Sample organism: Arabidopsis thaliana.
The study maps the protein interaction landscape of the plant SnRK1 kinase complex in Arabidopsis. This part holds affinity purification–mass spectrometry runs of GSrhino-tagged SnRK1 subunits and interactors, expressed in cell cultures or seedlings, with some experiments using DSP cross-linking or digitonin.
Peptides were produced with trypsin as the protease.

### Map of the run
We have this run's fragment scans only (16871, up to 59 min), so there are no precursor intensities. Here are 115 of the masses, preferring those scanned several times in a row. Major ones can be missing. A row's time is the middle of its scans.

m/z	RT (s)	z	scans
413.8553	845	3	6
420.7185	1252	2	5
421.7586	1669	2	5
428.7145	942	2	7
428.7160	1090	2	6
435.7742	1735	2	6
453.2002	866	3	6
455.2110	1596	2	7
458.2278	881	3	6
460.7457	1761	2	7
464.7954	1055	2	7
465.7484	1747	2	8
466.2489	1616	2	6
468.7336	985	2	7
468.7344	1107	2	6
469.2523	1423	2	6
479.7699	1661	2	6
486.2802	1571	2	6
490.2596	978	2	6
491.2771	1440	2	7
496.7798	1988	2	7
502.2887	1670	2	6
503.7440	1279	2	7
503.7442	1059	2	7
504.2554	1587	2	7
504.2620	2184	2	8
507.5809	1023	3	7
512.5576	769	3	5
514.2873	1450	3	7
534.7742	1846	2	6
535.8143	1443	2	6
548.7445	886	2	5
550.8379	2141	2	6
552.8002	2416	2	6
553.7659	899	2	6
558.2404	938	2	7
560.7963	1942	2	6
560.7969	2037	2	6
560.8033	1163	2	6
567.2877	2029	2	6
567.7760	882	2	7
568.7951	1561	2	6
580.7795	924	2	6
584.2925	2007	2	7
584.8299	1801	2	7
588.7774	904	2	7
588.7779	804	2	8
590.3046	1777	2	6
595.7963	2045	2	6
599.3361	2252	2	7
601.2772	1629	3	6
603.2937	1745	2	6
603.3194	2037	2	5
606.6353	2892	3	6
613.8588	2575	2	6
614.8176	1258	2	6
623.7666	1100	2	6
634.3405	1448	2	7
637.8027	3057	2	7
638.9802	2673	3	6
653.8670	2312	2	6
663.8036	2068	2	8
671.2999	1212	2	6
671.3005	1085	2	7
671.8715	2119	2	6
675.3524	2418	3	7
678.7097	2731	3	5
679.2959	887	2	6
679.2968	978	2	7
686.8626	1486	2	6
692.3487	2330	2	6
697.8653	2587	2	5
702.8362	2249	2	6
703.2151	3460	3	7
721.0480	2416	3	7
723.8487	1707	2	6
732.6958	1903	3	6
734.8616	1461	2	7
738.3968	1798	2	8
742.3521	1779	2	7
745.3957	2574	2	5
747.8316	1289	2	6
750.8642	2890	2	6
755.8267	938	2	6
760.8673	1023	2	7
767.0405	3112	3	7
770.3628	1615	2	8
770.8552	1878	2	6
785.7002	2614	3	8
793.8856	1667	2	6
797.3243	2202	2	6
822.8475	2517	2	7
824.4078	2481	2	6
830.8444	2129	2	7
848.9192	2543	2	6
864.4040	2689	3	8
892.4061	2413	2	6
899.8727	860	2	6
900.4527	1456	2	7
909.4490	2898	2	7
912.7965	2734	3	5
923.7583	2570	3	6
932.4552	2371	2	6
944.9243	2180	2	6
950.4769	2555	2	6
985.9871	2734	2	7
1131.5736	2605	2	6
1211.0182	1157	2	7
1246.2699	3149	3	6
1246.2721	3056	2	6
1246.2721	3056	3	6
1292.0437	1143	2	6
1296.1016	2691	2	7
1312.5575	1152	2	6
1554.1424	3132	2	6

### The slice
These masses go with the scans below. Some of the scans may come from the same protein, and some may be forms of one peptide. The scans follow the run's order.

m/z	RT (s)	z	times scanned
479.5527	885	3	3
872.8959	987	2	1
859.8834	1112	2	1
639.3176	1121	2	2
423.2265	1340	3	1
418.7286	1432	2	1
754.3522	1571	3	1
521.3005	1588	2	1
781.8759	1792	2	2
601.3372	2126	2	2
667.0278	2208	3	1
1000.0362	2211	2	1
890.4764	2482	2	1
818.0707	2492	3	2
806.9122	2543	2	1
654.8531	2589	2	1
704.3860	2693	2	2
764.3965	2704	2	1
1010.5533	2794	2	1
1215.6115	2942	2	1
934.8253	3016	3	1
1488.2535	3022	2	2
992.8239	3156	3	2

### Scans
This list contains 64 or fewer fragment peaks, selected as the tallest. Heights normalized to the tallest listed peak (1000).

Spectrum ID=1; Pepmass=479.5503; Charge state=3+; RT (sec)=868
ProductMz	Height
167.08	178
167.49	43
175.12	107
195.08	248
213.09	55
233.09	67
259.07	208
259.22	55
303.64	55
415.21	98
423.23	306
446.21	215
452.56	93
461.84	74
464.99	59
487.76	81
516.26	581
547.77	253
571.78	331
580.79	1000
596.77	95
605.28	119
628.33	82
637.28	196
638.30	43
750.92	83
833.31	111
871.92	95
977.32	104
Potential peptides: {"EM(ox)EGESLEANRR": 0.90}
Source protein: Pentatricopeptide repeat-containing protein At1g80270, mitochondrial (At1g80270, Q9C977)
Fragment assignments: 175.12 is y1, 213.09 is b2-CH4SO, 259.07 is b2-H2O, 423.23 is y7(2+), 487.76 is y8(2+), 516.26 is y9(2+), 571.78 is y10-H2O(2+), 580.79 is y10(2+)

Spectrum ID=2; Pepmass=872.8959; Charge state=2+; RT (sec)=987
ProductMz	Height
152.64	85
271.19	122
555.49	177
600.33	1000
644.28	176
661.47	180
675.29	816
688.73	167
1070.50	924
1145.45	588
Potential peptides: {"GESSDKAPEEDPVQEK": 0.60}
Source protein: Protein TIC110, chloroplastic (TIC110, Q8LPR9), if the peptide is right
Fragment assignments: 600.33 is y5, 675.29 is b7, 1070.50 is y9, 1145.45 is b11

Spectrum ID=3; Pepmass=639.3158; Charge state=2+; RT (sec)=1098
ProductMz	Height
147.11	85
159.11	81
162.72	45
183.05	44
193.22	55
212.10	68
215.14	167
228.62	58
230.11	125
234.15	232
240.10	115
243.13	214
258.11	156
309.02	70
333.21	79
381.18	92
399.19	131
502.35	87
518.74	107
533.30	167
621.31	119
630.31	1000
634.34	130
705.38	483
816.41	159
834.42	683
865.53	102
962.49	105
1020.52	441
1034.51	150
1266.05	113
Potential peptides: {"QESVEATAEVSK": 0.99}
Source protein: 26S proteasome non-ATPase regulatory subunit 2 homolog A (RPN1A, Q9SIV2) (or a close relative)
Fragment assignments: 147.11 is y1, 230.11 is a2, 234.15 is y2, 240.10 is b2-H2O, 258.11 is b2, 333.21 is y3, 533.30 is y5, 630.31 is precursor-H2O(2+), 634.34 is y6, 705.38 is y7, 816.41 is y8-H2O, 834.42 is y8, 1020.52 is y10

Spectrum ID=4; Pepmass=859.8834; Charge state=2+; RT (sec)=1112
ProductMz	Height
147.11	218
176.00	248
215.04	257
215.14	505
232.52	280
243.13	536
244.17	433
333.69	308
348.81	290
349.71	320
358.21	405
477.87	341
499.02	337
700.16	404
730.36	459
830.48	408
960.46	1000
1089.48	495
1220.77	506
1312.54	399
Potential peptides: {"IEEEEETEEGSVNPK": 0.90}
Source protein: hypothetical protein (At1g10140, A0A178WBF3)
Fragment assignments: 147.11 is y1, 215.14 is a2, 243.13 is b2, 244.17 is y2, 358.21 is y3, 730.36 is y7, 960.46 is y9

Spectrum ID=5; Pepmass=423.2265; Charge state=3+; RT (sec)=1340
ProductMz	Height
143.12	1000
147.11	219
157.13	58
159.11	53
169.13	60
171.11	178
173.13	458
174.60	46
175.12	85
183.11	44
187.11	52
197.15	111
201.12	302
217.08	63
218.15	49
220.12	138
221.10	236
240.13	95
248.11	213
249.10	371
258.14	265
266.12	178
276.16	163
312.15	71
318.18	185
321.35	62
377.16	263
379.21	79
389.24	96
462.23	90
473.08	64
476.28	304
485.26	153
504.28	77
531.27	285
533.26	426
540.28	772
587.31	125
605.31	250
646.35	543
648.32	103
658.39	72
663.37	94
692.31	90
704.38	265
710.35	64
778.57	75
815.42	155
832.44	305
Potential peptides: {"GLQHQVESLEK": 0.99}
Source protein: hypothetical protein (AXX17_At2g40610, A0A178VYF7)
Fragment assignments: 143.12 is a2, 147.11 is y1, 171.11 is b2, 173.13 is internal SL-CO, 183.11 is internal SL-H2O, 201.12 is internal SL, 217.08 is internal ES, 258.14 is y2-H2O, 266.12 is internal QH, 276.16 is y2, 379.21 is internal LQH, 389.24 is y3, 476.28 is y4, 485.26 is y8(2+), 540.28 is y9-H2O(2+), 587.31 is y5-H2O, 605.31 is y5, 663.37 is b6, 704.38 is y6, 815.42 is y7-NH3, 832.44 is y7

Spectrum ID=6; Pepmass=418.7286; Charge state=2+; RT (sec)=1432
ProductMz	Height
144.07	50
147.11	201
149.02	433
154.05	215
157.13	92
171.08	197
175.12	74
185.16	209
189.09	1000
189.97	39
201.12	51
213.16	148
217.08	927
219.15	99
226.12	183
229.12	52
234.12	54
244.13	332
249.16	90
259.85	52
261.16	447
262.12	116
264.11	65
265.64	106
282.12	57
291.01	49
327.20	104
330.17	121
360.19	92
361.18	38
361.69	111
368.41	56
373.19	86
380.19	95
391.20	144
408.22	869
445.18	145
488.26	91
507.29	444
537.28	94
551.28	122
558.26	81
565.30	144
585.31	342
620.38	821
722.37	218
Potential peptides: {"SELVFNK": 0.99}
Source protein: Pentatricopeptide repeat-containing protein At1g80270, mitochondrial (At1g80270, Q9C977)
Fragment assignments: 147.11 is y1, 185.16 is internal LV-CO, 189.09 is a2, 213.16 is internal LV, 217.08 is b2, 234.12 is internal FN-CO, 244.13 is y2-NH3, 261.16 is y2, 262.12 is internal FN, 330.17 is b3, 361.18 is internal VFN, 391.20 is y3-NH3, 408.22 is y3, 507.29 is y4, 620.38 is y5

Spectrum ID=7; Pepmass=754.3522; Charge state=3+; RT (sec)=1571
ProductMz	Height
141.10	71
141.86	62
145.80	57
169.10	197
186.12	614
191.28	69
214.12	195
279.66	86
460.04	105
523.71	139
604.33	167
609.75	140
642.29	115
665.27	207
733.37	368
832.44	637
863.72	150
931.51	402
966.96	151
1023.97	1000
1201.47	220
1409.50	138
Potential peptides: {"NVDNQRDDDEQVVEQDTLK selected as M+1": 0.90}
Source protein: UBP1-associated protein 2B (UBA2B, O80678)
Fragment assignments: 186.12 is a2, 214.12 is b2, 604.33 is y5, 665.27 is b11(2+), 733.37 is y6, 832.44 is y7, 931.51 is y8, 1023.97 is y17(2+), 1201.47 is b10

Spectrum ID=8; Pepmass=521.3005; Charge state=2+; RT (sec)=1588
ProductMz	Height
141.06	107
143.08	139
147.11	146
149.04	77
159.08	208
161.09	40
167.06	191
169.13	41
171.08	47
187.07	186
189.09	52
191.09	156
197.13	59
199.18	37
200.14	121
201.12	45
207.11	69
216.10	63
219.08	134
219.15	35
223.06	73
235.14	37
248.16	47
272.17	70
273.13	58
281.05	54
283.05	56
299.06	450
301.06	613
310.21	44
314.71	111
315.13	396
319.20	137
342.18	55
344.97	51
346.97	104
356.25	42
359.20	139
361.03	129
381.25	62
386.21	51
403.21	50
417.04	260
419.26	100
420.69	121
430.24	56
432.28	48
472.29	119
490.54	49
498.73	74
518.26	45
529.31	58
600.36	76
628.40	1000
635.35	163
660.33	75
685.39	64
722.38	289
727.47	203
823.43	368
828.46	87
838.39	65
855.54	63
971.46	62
Potential peptides: {"GEQVPVIATK": 0.99}
Source protein: Magnesium-chelatase subunit ChlI-1, chloroplastic (CHLI1, P16127)
Fragment assignments: 147.11 is y1, 187.07 is b2, 248.16 is y2, 310.21 is internal PVI, 314.71 is y6(2+), 315.13 is b3, 319.20 is y3, 419.26 is y8-H2O(2+), 432.28 is y4, 628.40 is y6, 727.47 is y7

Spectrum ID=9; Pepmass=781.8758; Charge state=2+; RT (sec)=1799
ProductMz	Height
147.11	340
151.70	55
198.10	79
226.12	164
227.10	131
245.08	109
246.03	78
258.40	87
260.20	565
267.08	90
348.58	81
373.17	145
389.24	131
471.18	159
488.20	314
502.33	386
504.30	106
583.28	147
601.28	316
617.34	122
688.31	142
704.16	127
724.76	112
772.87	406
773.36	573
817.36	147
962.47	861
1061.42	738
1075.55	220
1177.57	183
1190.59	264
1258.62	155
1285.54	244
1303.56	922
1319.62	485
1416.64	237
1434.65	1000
Potential peptides: {"KDEDLSEEDLELK": 0.99}
Source protein: 26S proteasome non-ATPase regulatory subunit 2 homolog A (RPN1A, Q9SIV2)
Fragment assignments: 147.11 is y1, 226.12 is b2-H2O, 227.10 is b2-NH3, 245.08 is internal DE, 260.20 is y2, 373.17 is b3, 389.24 is y3, 471.18 is b4-NH3, 488.20 is b4, 502.33 is y4, 583.28 is b5-H2O, 601.28 is b5, 617.34 is y5, 688.31 is b6, 772.87 is precursor-H2O(2+), 773.36 is precursor-NH3(2+), 817.36 is b7, 962.47 is y8, 1061.42 is b9, 1075.55 is y9, 1190.59 is y10, 1285.54 is b11-H2O, 1303.56 is b11, 1319.62 is y11, 1416.64 is b12, 1434.65 is y12

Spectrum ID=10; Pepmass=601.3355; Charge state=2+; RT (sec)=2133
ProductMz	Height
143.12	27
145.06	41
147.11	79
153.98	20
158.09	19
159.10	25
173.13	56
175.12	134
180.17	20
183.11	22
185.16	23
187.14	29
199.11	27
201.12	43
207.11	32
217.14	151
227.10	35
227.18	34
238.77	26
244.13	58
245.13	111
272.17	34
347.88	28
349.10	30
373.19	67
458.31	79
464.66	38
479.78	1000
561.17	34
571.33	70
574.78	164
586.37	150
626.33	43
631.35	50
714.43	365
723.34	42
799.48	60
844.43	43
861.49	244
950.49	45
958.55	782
Potential peptides: {"SGVPFQQGLIR": 0.99}
Source protein: Amidophosphoribosyltransferase 1, chloroplastic (ASE1, Q9SI61)
Fragment assignments: 145.06 is b2, 158.09 is y1-NH3, 175.12 is y1, 227.18 is internal LI, 244.13 is b3, 245.13 is internal PF, 373.19 is internal PFQ, 458.31 is y4, 479.78 is y8(2+), 586.37 is y5, 714.43 is y6, 861.49 is y7, 958.55 is y8

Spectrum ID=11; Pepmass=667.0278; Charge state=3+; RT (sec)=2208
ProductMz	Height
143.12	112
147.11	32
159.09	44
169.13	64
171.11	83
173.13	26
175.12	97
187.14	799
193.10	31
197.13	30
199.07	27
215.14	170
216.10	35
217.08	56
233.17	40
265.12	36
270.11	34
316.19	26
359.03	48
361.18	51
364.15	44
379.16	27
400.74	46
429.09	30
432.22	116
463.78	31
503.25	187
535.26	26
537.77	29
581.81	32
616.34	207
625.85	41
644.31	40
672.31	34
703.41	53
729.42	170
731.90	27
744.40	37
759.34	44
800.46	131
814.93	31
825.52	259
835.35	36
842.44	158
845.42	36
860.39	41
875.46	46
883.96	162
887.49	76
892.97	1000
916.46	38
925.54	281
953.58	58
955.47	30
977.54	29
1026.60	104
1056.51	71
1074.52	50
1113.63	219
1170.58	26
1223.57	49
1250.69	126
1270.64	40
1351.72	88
Potential peptides: {"TITGFQTHSTPVLLAAGER": 0.99}
Source protein: 26S proteasome non-ATPase regulatory subunit 2 homolog A (RPN1A, Q9SIV2) (or a close relative)
Fragment assignments: 175.12 is y1, 187.14 is a2, 197.13 is b2-H2O, 215.14 is b2, 316.19 is b3, 361.18 is y3, 432.22 is y4, 503.25 is y5, 537.77 is b10(2+), 616.34 is y6, 625.85 is y12(2+), 729.42 is y7, 842.44 is y16(2+), 883.96 is y17-H2O(2+), 892.97 is y17(2+), 925.54 is y9, 955.47 is b9-H2O, 1026.60 is y10, 1056.51 is b10-H2O, 1074.52 is b10, 1113.63 is y11, 1250.69 is y12, 1270.64 is b12, 1351.72 is y13

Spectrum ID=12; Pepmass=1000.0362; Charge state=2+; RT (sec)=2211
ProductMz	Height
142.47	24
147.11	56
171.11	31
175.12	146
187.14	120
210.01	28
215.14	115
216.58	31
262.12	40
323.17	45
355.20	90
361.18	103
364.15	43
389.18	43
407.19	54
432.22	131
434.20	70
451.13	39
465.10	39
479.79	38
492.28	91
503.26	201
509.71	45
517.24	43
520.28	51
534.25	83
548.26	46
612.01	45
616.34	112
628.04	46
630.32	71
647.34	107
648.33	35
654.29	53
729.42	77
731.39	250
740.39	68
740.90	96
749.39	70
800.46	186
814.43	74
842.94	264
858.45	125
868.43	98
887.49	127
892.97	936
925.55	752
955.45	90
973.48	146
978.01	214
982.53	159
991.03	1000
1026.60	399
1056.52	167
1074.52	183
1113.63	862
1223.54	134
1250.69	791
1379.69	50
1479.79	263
The same neutral mass as scan 11, at another charge and at about the same time. Recurring here: scan 11's y5, y6, y7, y9, y10, y11, y12 and y17(2+).
Potential peptides: {"TITGFQTHSTPVLLAAGER": 0.99}
Source protein: 26S proteasome non-ATPase regulatory subunit 2 homolog A (RPN1A, Q9SIV2) (or a close relative)
Fragment assignments: 175.12 is y1, 187.14 is a2, 215.14 is b2, 355.20 is b4-H2O, 361.18 is y3, 432.22 is y4, 434.20 is internal TGFQ, 492.28 is a5, 503.26 is y5, 520.28 is b5, 616.34 is y6, 630.32 is b6-H2O, 648.33 is b6, 729.42 is y7, 740.39 is y14(2+), 740.90 is y14(2+) isotope, 749.39 is b7, 868.43 is b8-H2O, 892.97 is y17(2+), 925.55 is y9, 973.48 is b9, 991.03 is precursor-H2O(2+), 1026.60 is y10, 1056.52 is b10-H2O, 1074.52 is b10, 1113.63 is y11, 1250.69 is y12, 1479.79 is y14

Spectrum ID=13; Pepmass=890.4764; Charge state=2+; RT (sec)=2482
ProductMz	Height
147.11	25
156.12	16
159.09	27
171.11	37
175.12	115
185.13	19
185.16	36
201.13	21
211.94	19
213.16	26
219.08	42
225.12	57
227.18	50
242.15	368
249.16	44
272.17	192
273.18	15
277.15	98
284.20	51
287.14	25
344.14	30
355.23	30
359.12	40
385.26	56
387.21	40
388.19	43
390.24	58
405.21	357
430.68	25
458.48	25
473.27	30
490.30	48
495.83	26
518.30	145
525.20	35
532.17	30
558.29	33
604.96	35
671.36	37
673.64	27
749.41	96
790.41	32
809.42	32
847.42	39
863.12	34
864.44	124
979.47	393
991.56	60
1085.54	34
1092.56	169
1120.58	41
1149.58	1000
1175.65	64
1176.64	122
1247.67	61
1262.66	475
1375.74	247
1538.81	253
Potential peptides: {"LQYLLGIDDSTATTLR": 0.99}
Source protein: a variant or close relative of Protein TIC110, chloroplastic (TIC110, Q8LPR9)
Fragment assignments: 171.11 is internal LG, 175.12 is y1, 225.12 is b2-NH3, 227.18 is internal LL, 242.15 is b2, 249.16 is internal YL-CO, 277.15 is internal YL, 284.20 is internal LLG, 344.14 is internal IDD, 387.21 is b3-H2O, 388.19 is b3-NH3, 390.24 is internal YLL, 405.21 is b3, 473.27 is y4-NH3, 490.30 is y4, 518.30 is b4, 749.41 is y7, 847.42 is y8-NH3, 864.44 is y8, 979.47 is y9, 1092.56 is y10, 1149.58 is y11, 1262.66 is y12, 1375.74 is y13, 1538.81 is y14

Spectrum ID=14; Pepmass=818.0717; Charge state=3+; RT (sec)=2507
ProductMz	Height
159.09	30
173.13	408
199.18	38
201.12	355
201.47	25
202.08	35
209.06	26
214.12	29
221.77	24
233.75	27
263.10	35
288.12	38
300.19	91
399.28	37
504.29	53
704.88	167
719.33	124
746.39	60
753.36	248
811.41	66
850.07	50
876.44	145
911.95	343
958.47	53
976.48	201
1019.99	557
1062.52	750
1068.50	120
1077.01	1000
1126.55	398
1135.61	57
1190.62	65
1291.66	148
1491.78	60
Potential peptides: {"SLVNSEAMESLTKPFVAEENTR": 0.99}
Source protein: hypothetical protein (AT9943_LOCUS5020, A0A7G2E4G7)
Fragment assignments: 173.13 is a2, 201.12 is b2, 202.08 is internal NS, 214.12 is internal VN, 288.12 is internal SEA, 300.19 is b3, 719.33 is y6, 746.39 is y13(2+), 876.44 is y15(2+), 911.95 is y16(2+), 958.47 is b18-H2O(2+), 976.48 is y17(2+), 1019.99 is y18(2+), 1062.52 is y9, 1068.50 is y19-NH3(2+), 1077.01 is y19(2+), 1126.55 is y20(2+), 1190.62 is y10, 1291.66 is y11, 1491.78 is y13

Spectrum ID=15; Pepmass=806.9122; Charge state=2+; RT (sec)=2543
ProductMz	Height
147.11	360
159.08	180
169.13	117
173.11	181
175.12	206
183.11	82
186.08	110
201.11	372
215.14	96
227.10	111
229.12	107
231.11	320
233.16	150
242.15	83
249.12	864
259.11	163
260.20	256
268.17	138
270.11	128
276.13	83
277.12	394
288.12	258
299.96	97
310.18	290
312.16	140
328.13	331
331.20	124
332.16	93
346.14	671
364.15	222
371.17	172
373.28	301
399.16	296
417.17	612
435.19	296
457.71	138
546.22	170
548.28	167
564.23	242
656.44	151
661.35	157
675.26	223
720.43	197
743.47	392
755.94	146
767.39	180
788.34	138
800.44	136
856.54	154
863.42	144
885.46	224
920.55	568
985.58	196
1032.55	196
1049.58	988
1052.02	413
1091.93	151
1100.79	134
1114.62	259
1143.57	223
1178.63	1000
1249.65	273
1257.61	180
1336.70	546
Potential peptides: {"EFSAEEISSM(ox)ILIK": 0.99}
Source protein: Heat shock 70 kDa protein 3 (HSP70-3, O65719)
Fragment assignments: 147.11 is y1, 159.08 is internal SA, 249.12 is a2, 259.11 is b2-H2O, 260.20 is y2, 270.11 is internal SAE-H2O, 277.12 is b2, 288.12 is internal SAE, 346.14 is b3-H2O, 364.15 is b3, 373.28 is y3, 417.17 is b4-H2O, 435.19 is b4, 546.22 is b5-H2O, 564.23 is b5, 675.26 is b6-H2O, 720.43 is y6, 743.47 is y7-CH4SO, 788.34 is b7-H2O, 920.55 is y8, 1032.55 is y9-NH3, 1049.58 is y9, 1178.63 is y10, 1249.65 is y11, 1336.70 is y12

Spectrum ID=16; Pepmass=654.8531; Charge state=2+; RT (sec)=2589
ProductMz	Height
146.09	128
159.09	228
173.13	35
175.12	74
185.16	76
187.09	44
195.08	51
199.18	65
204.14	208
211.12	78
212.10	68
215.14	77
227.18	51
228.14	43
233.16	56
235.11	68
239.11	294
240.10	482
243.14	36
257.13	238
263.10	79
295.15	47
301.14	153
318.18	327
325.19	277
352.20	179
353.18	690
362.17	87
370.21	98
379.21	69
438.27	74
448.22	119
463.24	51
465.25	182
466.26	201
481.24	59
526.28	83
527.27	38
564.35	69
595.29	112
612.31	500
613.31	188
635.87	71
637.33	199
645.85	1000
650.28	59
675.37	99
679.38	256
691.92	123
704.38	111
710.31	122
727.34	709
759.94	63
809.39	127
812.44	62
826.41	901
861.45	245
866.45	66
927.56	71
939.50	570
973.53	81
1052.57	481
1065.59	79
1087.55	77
Potential peptides: {"QQLLVDFFNGK": 0.99}
Source protein: Heat shock 70 kDa protein 3 (HSP70-3, O65719)
Fragment assignments: 199.18 is internal LL-CO, 204.14 is y2, 227.18 is internal LL, 235.11 is internal DF-CO, 239.11 is b2-H2O, 240.10 is b2-NH3, 257.13 is b2, 263.10 is internal DF, 295.15 is internal FF, 318.18 is y3, 352.20 is b3-H2O, 353.18 is b3-NH3, 362.17 is internal VDF, 370.21 is b3, 448.22 is y4-NH3, 465.25 is y4, 466.26 is b4-NH3, 564.35 is b5-H2O, 595.29 is y5-NH3, 612.31 is y5, 645.85 is precursor-H2O(2+), 679.38 is b6-H2O, 710.31 is y6-NH3, 727.34 is y6, 809.39 is y7-NH3, 826.41 is y7, 939.50 is y8, 973.53 is b8-H2O, 1052.57 is y9, 1087.55 is b9-H2O

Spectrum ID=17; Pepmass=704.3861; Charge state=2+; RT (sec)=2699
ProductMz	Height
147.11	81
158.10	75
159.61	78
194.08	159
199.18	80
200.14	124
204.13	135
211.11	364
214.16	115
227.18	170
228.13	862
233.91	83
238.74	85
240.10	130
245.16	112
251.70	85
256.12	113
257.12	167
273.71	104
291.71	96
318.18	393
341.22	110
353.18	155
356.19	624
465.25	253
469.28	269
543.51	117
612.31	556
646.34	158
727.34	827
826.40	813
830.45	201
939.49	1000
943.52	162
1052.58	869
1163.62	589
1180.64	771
Relative to scan 16, this peptide measures about 99.07 Da heavier. Recurring here: scan 16's y2, y3, y4, y5, y6, y7, y8 and y9. Shifted by that mass: scan 16's b2 to 356.19 (b3 here), b3 to 469.28 (b4 here).
Potential peptides: {"VQQLLVDFFNGK": 0.99}
Source protein: Heat shock 70 kDa protein 3 (HSP70-3, O65719)
Fragment assignments: 147.11 is y1, 199.18 is internal LL-CO, 200.14 is a2, 204.13 is y2, 211.11 is b2-NH3, 227.18 is internal LL, 228.13 is b2, 257.12 is internal QQ, 318.18 is y3, 356.19 is b3, 465.25 is y4, 469.28 is b4, 612.31 is y5, 646.34 is y11-NH3(2+), 727.34 is y6, 826.40 is y7, 939.49 is y8, 943.52 is b8, 1052.58 is y9, 1163.62 is y10-NH3, 1180.64 is y10

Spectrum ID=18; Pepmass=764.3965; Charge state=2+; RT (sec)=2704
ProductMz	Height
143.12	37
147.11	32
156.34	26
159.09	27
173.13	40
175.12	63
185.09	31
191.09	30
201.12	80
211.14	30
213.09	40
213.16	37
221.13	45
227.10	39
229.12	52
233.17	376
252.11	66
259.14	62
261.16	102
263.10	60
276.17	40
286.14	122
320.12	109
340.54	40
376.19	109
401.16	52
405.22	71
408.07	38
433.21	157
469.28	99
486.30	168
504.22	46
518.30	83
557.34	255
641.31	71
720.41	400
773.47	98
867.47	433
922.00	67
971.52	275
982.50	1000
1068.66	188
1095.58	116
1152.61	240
Potential peptides: {"LFDGIDFYAPITR": 0.99}
Source protein: Heat shock 70 kDa protein 3 (HSP70-3, O65719)
Fragment assignments: 175.12 is y1, 201.12 is internal ID-CO, 211.14 is internal PI, 229.12 is internal ID, 233.17 is a2, 259.14 is y2-NH3, 261.16 is b2, 263.10 is internal FD, 276.17 is y2, 286.14 is internal DGI, 320.12 is internal FDG, 376.19 is b3, 401.16 is internal DGID, 405.22 is a4, 433.21 is b4, 469.28 is y4-NH3, 486.30 is y4, 557.34 is y5, 720.41 is y6, 867.47 is y7, 982.50 is y8, 1095.58 is y9, 1152.61 is y10

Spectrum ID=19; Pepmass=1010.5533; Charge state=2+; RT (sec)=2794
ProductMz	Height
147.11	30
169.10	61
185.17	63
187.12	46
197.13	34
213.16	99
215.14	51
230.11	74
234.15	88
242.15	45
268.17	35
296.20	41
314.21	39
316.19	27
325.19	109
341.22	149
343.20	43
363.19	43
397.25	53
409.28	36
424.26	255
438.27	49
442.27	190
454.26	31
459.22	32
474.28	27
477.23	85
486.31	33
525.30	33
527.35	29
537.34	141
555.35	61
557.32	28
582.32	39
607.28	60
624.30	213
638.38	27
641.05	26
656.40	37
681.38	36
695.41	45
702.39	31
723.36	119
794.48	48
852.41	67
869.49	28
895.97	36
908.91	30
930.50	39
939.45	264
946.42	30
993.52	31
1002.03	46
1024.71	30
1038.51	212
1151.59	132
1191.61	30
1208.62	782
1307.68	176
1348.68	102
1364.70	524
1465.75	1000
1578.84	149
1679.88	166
Potential peptides: {"VLQTITGVGLVSEVFNESK": 0.99}
Source protein: Amidophosphoribosyltransferase 1, chloroplastic (ASE1, Q9SI61)
Fragment assignments: 147.11 is y1, 185.17 is a2, 197.13 is internal TI-H2O, 213.16 is b2, 215.14 is internal TI, 230.11 is internal QT, 234.15 is y2, 242.15 is internal LQ, 316.19 is internal TIT, 325.19 is internal LQT-H2O, 341.22 is b3, 343.20 is internal LQT, 363.19 is y3, 424.26 is b4-H2O, 442.27 is b4, 459.22 is y4-H2O, 477.23 is y4, 527.35 is a5, 537.34 is b5-H2O, 555.35 is b5, 624.30 is y5, 638.38 is b6-H2O, 656.40 is b6, 695.41 is b7-H2O, 723.36 is y6, 794.48 is b8-H2O, 852.41 is y7, 895.97 is y17-NH3(2+), 939.45 is y8, 1002.03 is precursor-NH3(2+), 1038.51 is y9, 1151.59 is y10, 1208.62 is y11, 1307.68 is y12, 1364.70 is y13, 1465.75 is y14, 1578.84 is y15, 1679.88 is y16

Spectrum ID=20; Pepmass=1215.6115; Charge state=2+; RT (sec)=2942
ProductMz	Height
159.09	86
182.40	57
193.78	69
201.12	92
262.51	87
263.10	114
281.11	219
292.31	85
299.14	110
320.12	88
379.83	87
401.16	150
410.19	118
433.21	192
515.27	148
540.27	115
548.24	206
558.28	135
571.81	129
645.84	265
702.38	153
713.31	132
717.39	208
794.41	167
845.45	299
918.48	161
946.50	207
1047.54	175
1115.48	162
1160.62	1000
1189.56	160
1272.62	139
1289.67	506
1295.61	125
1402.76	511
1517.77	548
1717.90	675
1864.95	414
Potential peptides: {"RTLSSTAQTTIEIDSLFDGIDF": 0.99}
Source protein: Heat shock 70 kDa protein 3 (HSP70-3, O65719)
Fragment assignments: 201.12 is internal LS, 263.10 is y2-H2O, 281.11 is y2, 320.12 is internal FDG, 401.16 is internal DGID, 433.21 is y4-H2O, 548.24 is y5-H2O, 571.81 is b11-H2O(2+), 713.31 is y6, 717.39 is b7, 794.41 is b15-NH3(2+), 845.45 is b8, 946.50 is b9, 1047.54 is b10, 1160.62 is b11, 1289.67 is b12, 1402.76 is b13, 1517.77 is b14, 1717.90 is b16, 1864.95 is b17

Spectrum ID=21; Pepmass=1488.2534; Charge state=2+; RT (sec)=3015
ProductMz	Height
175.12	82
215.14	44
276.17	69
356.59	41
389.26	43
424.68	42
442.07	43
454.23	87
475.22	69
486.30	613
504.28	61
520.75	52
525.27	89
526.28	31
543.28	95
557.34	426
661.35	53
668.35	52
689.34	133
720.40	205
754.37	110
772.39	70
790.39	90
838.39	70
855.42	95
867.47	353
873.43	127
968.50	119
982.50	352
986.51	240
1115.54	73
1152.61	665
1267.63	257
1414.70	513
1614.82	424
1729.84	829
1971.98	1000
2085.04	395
Against scan 18, the neutral mass is about 1447.71 Da heavier. Shared peaks include that scan's y1, y2, y4, y5, y6, y7, y8 and y10.
Potential peptides: {"TLSSTAQTTIEIDSLFDGIDFYAPITR": 0.99}
Source protein: Heat shock 70 kDa protein 3 (HSP70-3, O65719)
Fragment assignments: 175.12 is y1, 215.14 is b2, 276.17 is y2, 389.26 is y3, 486.30 is y4, 543.28 is b6-H2O, 557.34 is y5, 661.35 is a7, 689.34 is b7, 720.40 is y6, 772.39 is b8-H2O, 790.39 is b8, 867.47 is y7, 873.43 is b9-H2O, 982.50 is y8, 986.51 is b10-H2O, 1152.61 is y10, 1267.63 is y11, 1414.70 is y12, 1614.82 is y14, 1729.84 is y15, 1971.98 is y17, 2085.04 is y18

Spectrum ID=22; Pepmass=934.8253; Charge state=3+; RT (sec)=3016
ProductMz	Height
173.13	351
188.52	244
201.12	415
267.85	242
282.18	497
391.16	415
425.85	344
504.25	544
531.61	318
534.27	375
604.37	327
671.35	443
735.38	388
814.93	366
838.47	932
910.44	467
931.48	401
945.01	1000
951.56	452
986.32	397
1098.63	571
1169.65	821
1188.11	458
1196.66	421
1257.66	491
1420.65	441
Potential peptides: {"LSVEEINEFIGSDSLAFLSFDTLKK": 0.90}
Source protein: Amidophosphoribosyltransferase 1, chloroplastic (ASE1, Q9SI61)
Fragment assignments: 173.13 is a2, 201.12 is b2, 282.18 is b3-H2O, 391.16 is internal NEF, 504.25 is internal INEF, 604.37 is y5, 671.35 is b6, 814.93 is y15(2+), 838.47 is y7, 945.01 is y17(2+), 951.56 is y8, 1098.63 is y9, 1169.65 is y10

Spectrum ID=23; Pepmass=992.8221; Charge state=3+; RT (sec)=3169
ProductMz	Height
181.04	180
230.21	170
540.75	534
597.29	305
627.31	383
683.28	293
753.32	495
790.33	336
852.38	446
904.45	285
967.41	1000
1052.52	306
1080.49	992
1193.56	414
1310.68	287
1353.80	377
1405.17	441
Potential peptides: {"HNAETEAVDLLMDVEDLDLLLEHVDK": 0.60}
Source protein: 26S proteasome non-ATPase regulatory subunit 2 homolog A (RPN1A, Q9SIV2), if the peptide is right
Fragment assignments: 540.75 is b10(2+), 597.29 is b11(2+), 627.31 is y5, 753.32 is b7, 852.38 is b8, 967.41 is b9, 1080.49 is b10, 1193.56 is b11

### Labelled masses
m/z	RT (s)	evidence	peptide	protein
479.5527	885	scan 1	EM(ox)EGESLEANRR	At1g80270
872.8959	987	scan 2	GESSDKAPEEDPVQEK (uncertain)	TIC110, if the peptide is right
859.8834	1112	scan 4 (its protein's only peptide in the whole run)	IEEEEETEEGSVNPK	hypothetical protein (A0A178WBF3) (rests on one peptide)
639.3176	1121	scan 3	QESVEATAEVSK	RPN1A (or a close relative)
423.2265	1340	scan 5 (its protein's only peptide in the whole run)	GLQHQVESLEK	hypothetical protein (A0A178VYF7) (rests on one peptide)
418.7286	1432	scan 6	SELVFNK	At1g80270
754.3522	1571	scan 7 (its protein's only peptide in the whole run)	NVDNQRDDDEQVVEQDTLK selected as M+1	UBA2B (rests on one peptide)
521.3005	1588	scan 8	GEQVPVIATK	CHLI1
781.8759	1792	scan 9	KDEDLSEEDLELK	RPN1A
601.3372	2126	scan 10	SGVPFQQGLIR	ASE1
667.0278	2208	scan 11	TITGFQTHSTPVLLAAGER	RPN1A (or a close relative)
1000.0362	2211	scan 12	TITGFQTHSTPVLLAAGER	RPN1A (or a close relative)
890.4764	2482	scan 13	LQYLLGIDDSTATTLR	a variant or close relative of TIC110
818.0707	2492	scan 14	SLVNSEAMESLTKPFVAEENTR	hypothetical protein (A0A7G2E4G7)
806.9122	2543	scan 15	EFSAEEISSM(ox)ILIK	HSP70-3
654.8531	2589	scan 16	QQLLVDFFNGK	HSP70-3
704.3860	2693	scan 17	VQQLLVDFFNGK	HSP70-3
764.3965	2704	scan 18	LFDGIDFYAPITR	HSP70-3
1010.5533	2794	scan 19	VLQTITGVGLVSEVFNESK	ASE1
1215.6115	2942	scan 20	RTLSSTAQTTIEIDSLFDGIDF	HSP70-3
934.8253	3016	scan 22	LSVEEINEFIGSDSLAFLSFDTLKK	ASE1
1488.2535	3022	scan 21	TLSSTAQTTIEIDSLFDGIDFYAPITR	HSP70-3
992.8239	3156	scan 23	HNAETEAVDLLMDVEDLDLLLEHVDK (uncertain)	RPN1A, if the peptide is right

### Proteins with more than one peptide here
- Scans 1 and 6: 2 peptides of Pentatricopeptide repeat-containing protein At1g80270, mitochondrial (At1g80270, Q9C977). These scans cover residues 248-254 and 358-369 of its 596 residues.
- Scans 3, 9, 11 and 12: 3 peptides of 26S proteasome non-ATPase regulatory subunit 2 homolog A (RPN1A, Q9SIV2). These scans cover residues 35-47, 575-586 and 843-861 of its 891 residues. 2 of the peptides could also come from a close relative. Scan 23 may belong here too.
- Scans 10, 19 and 22: 3 peptides of Amidophosphoribosyltransferase 1, chloroplastic (ASE1, Q9SI61). These scans cover residues 131-149, 386-396 and 490-514 of its 566 residues.
- Scans 15, 16, 17, 18, 20 and 21: 6 peptides of Heat shock 70 kDa protein 3 (HSP70-3, O65719). These scans cover residues 117-130, 278-305 and 352-363 of its 649 residues.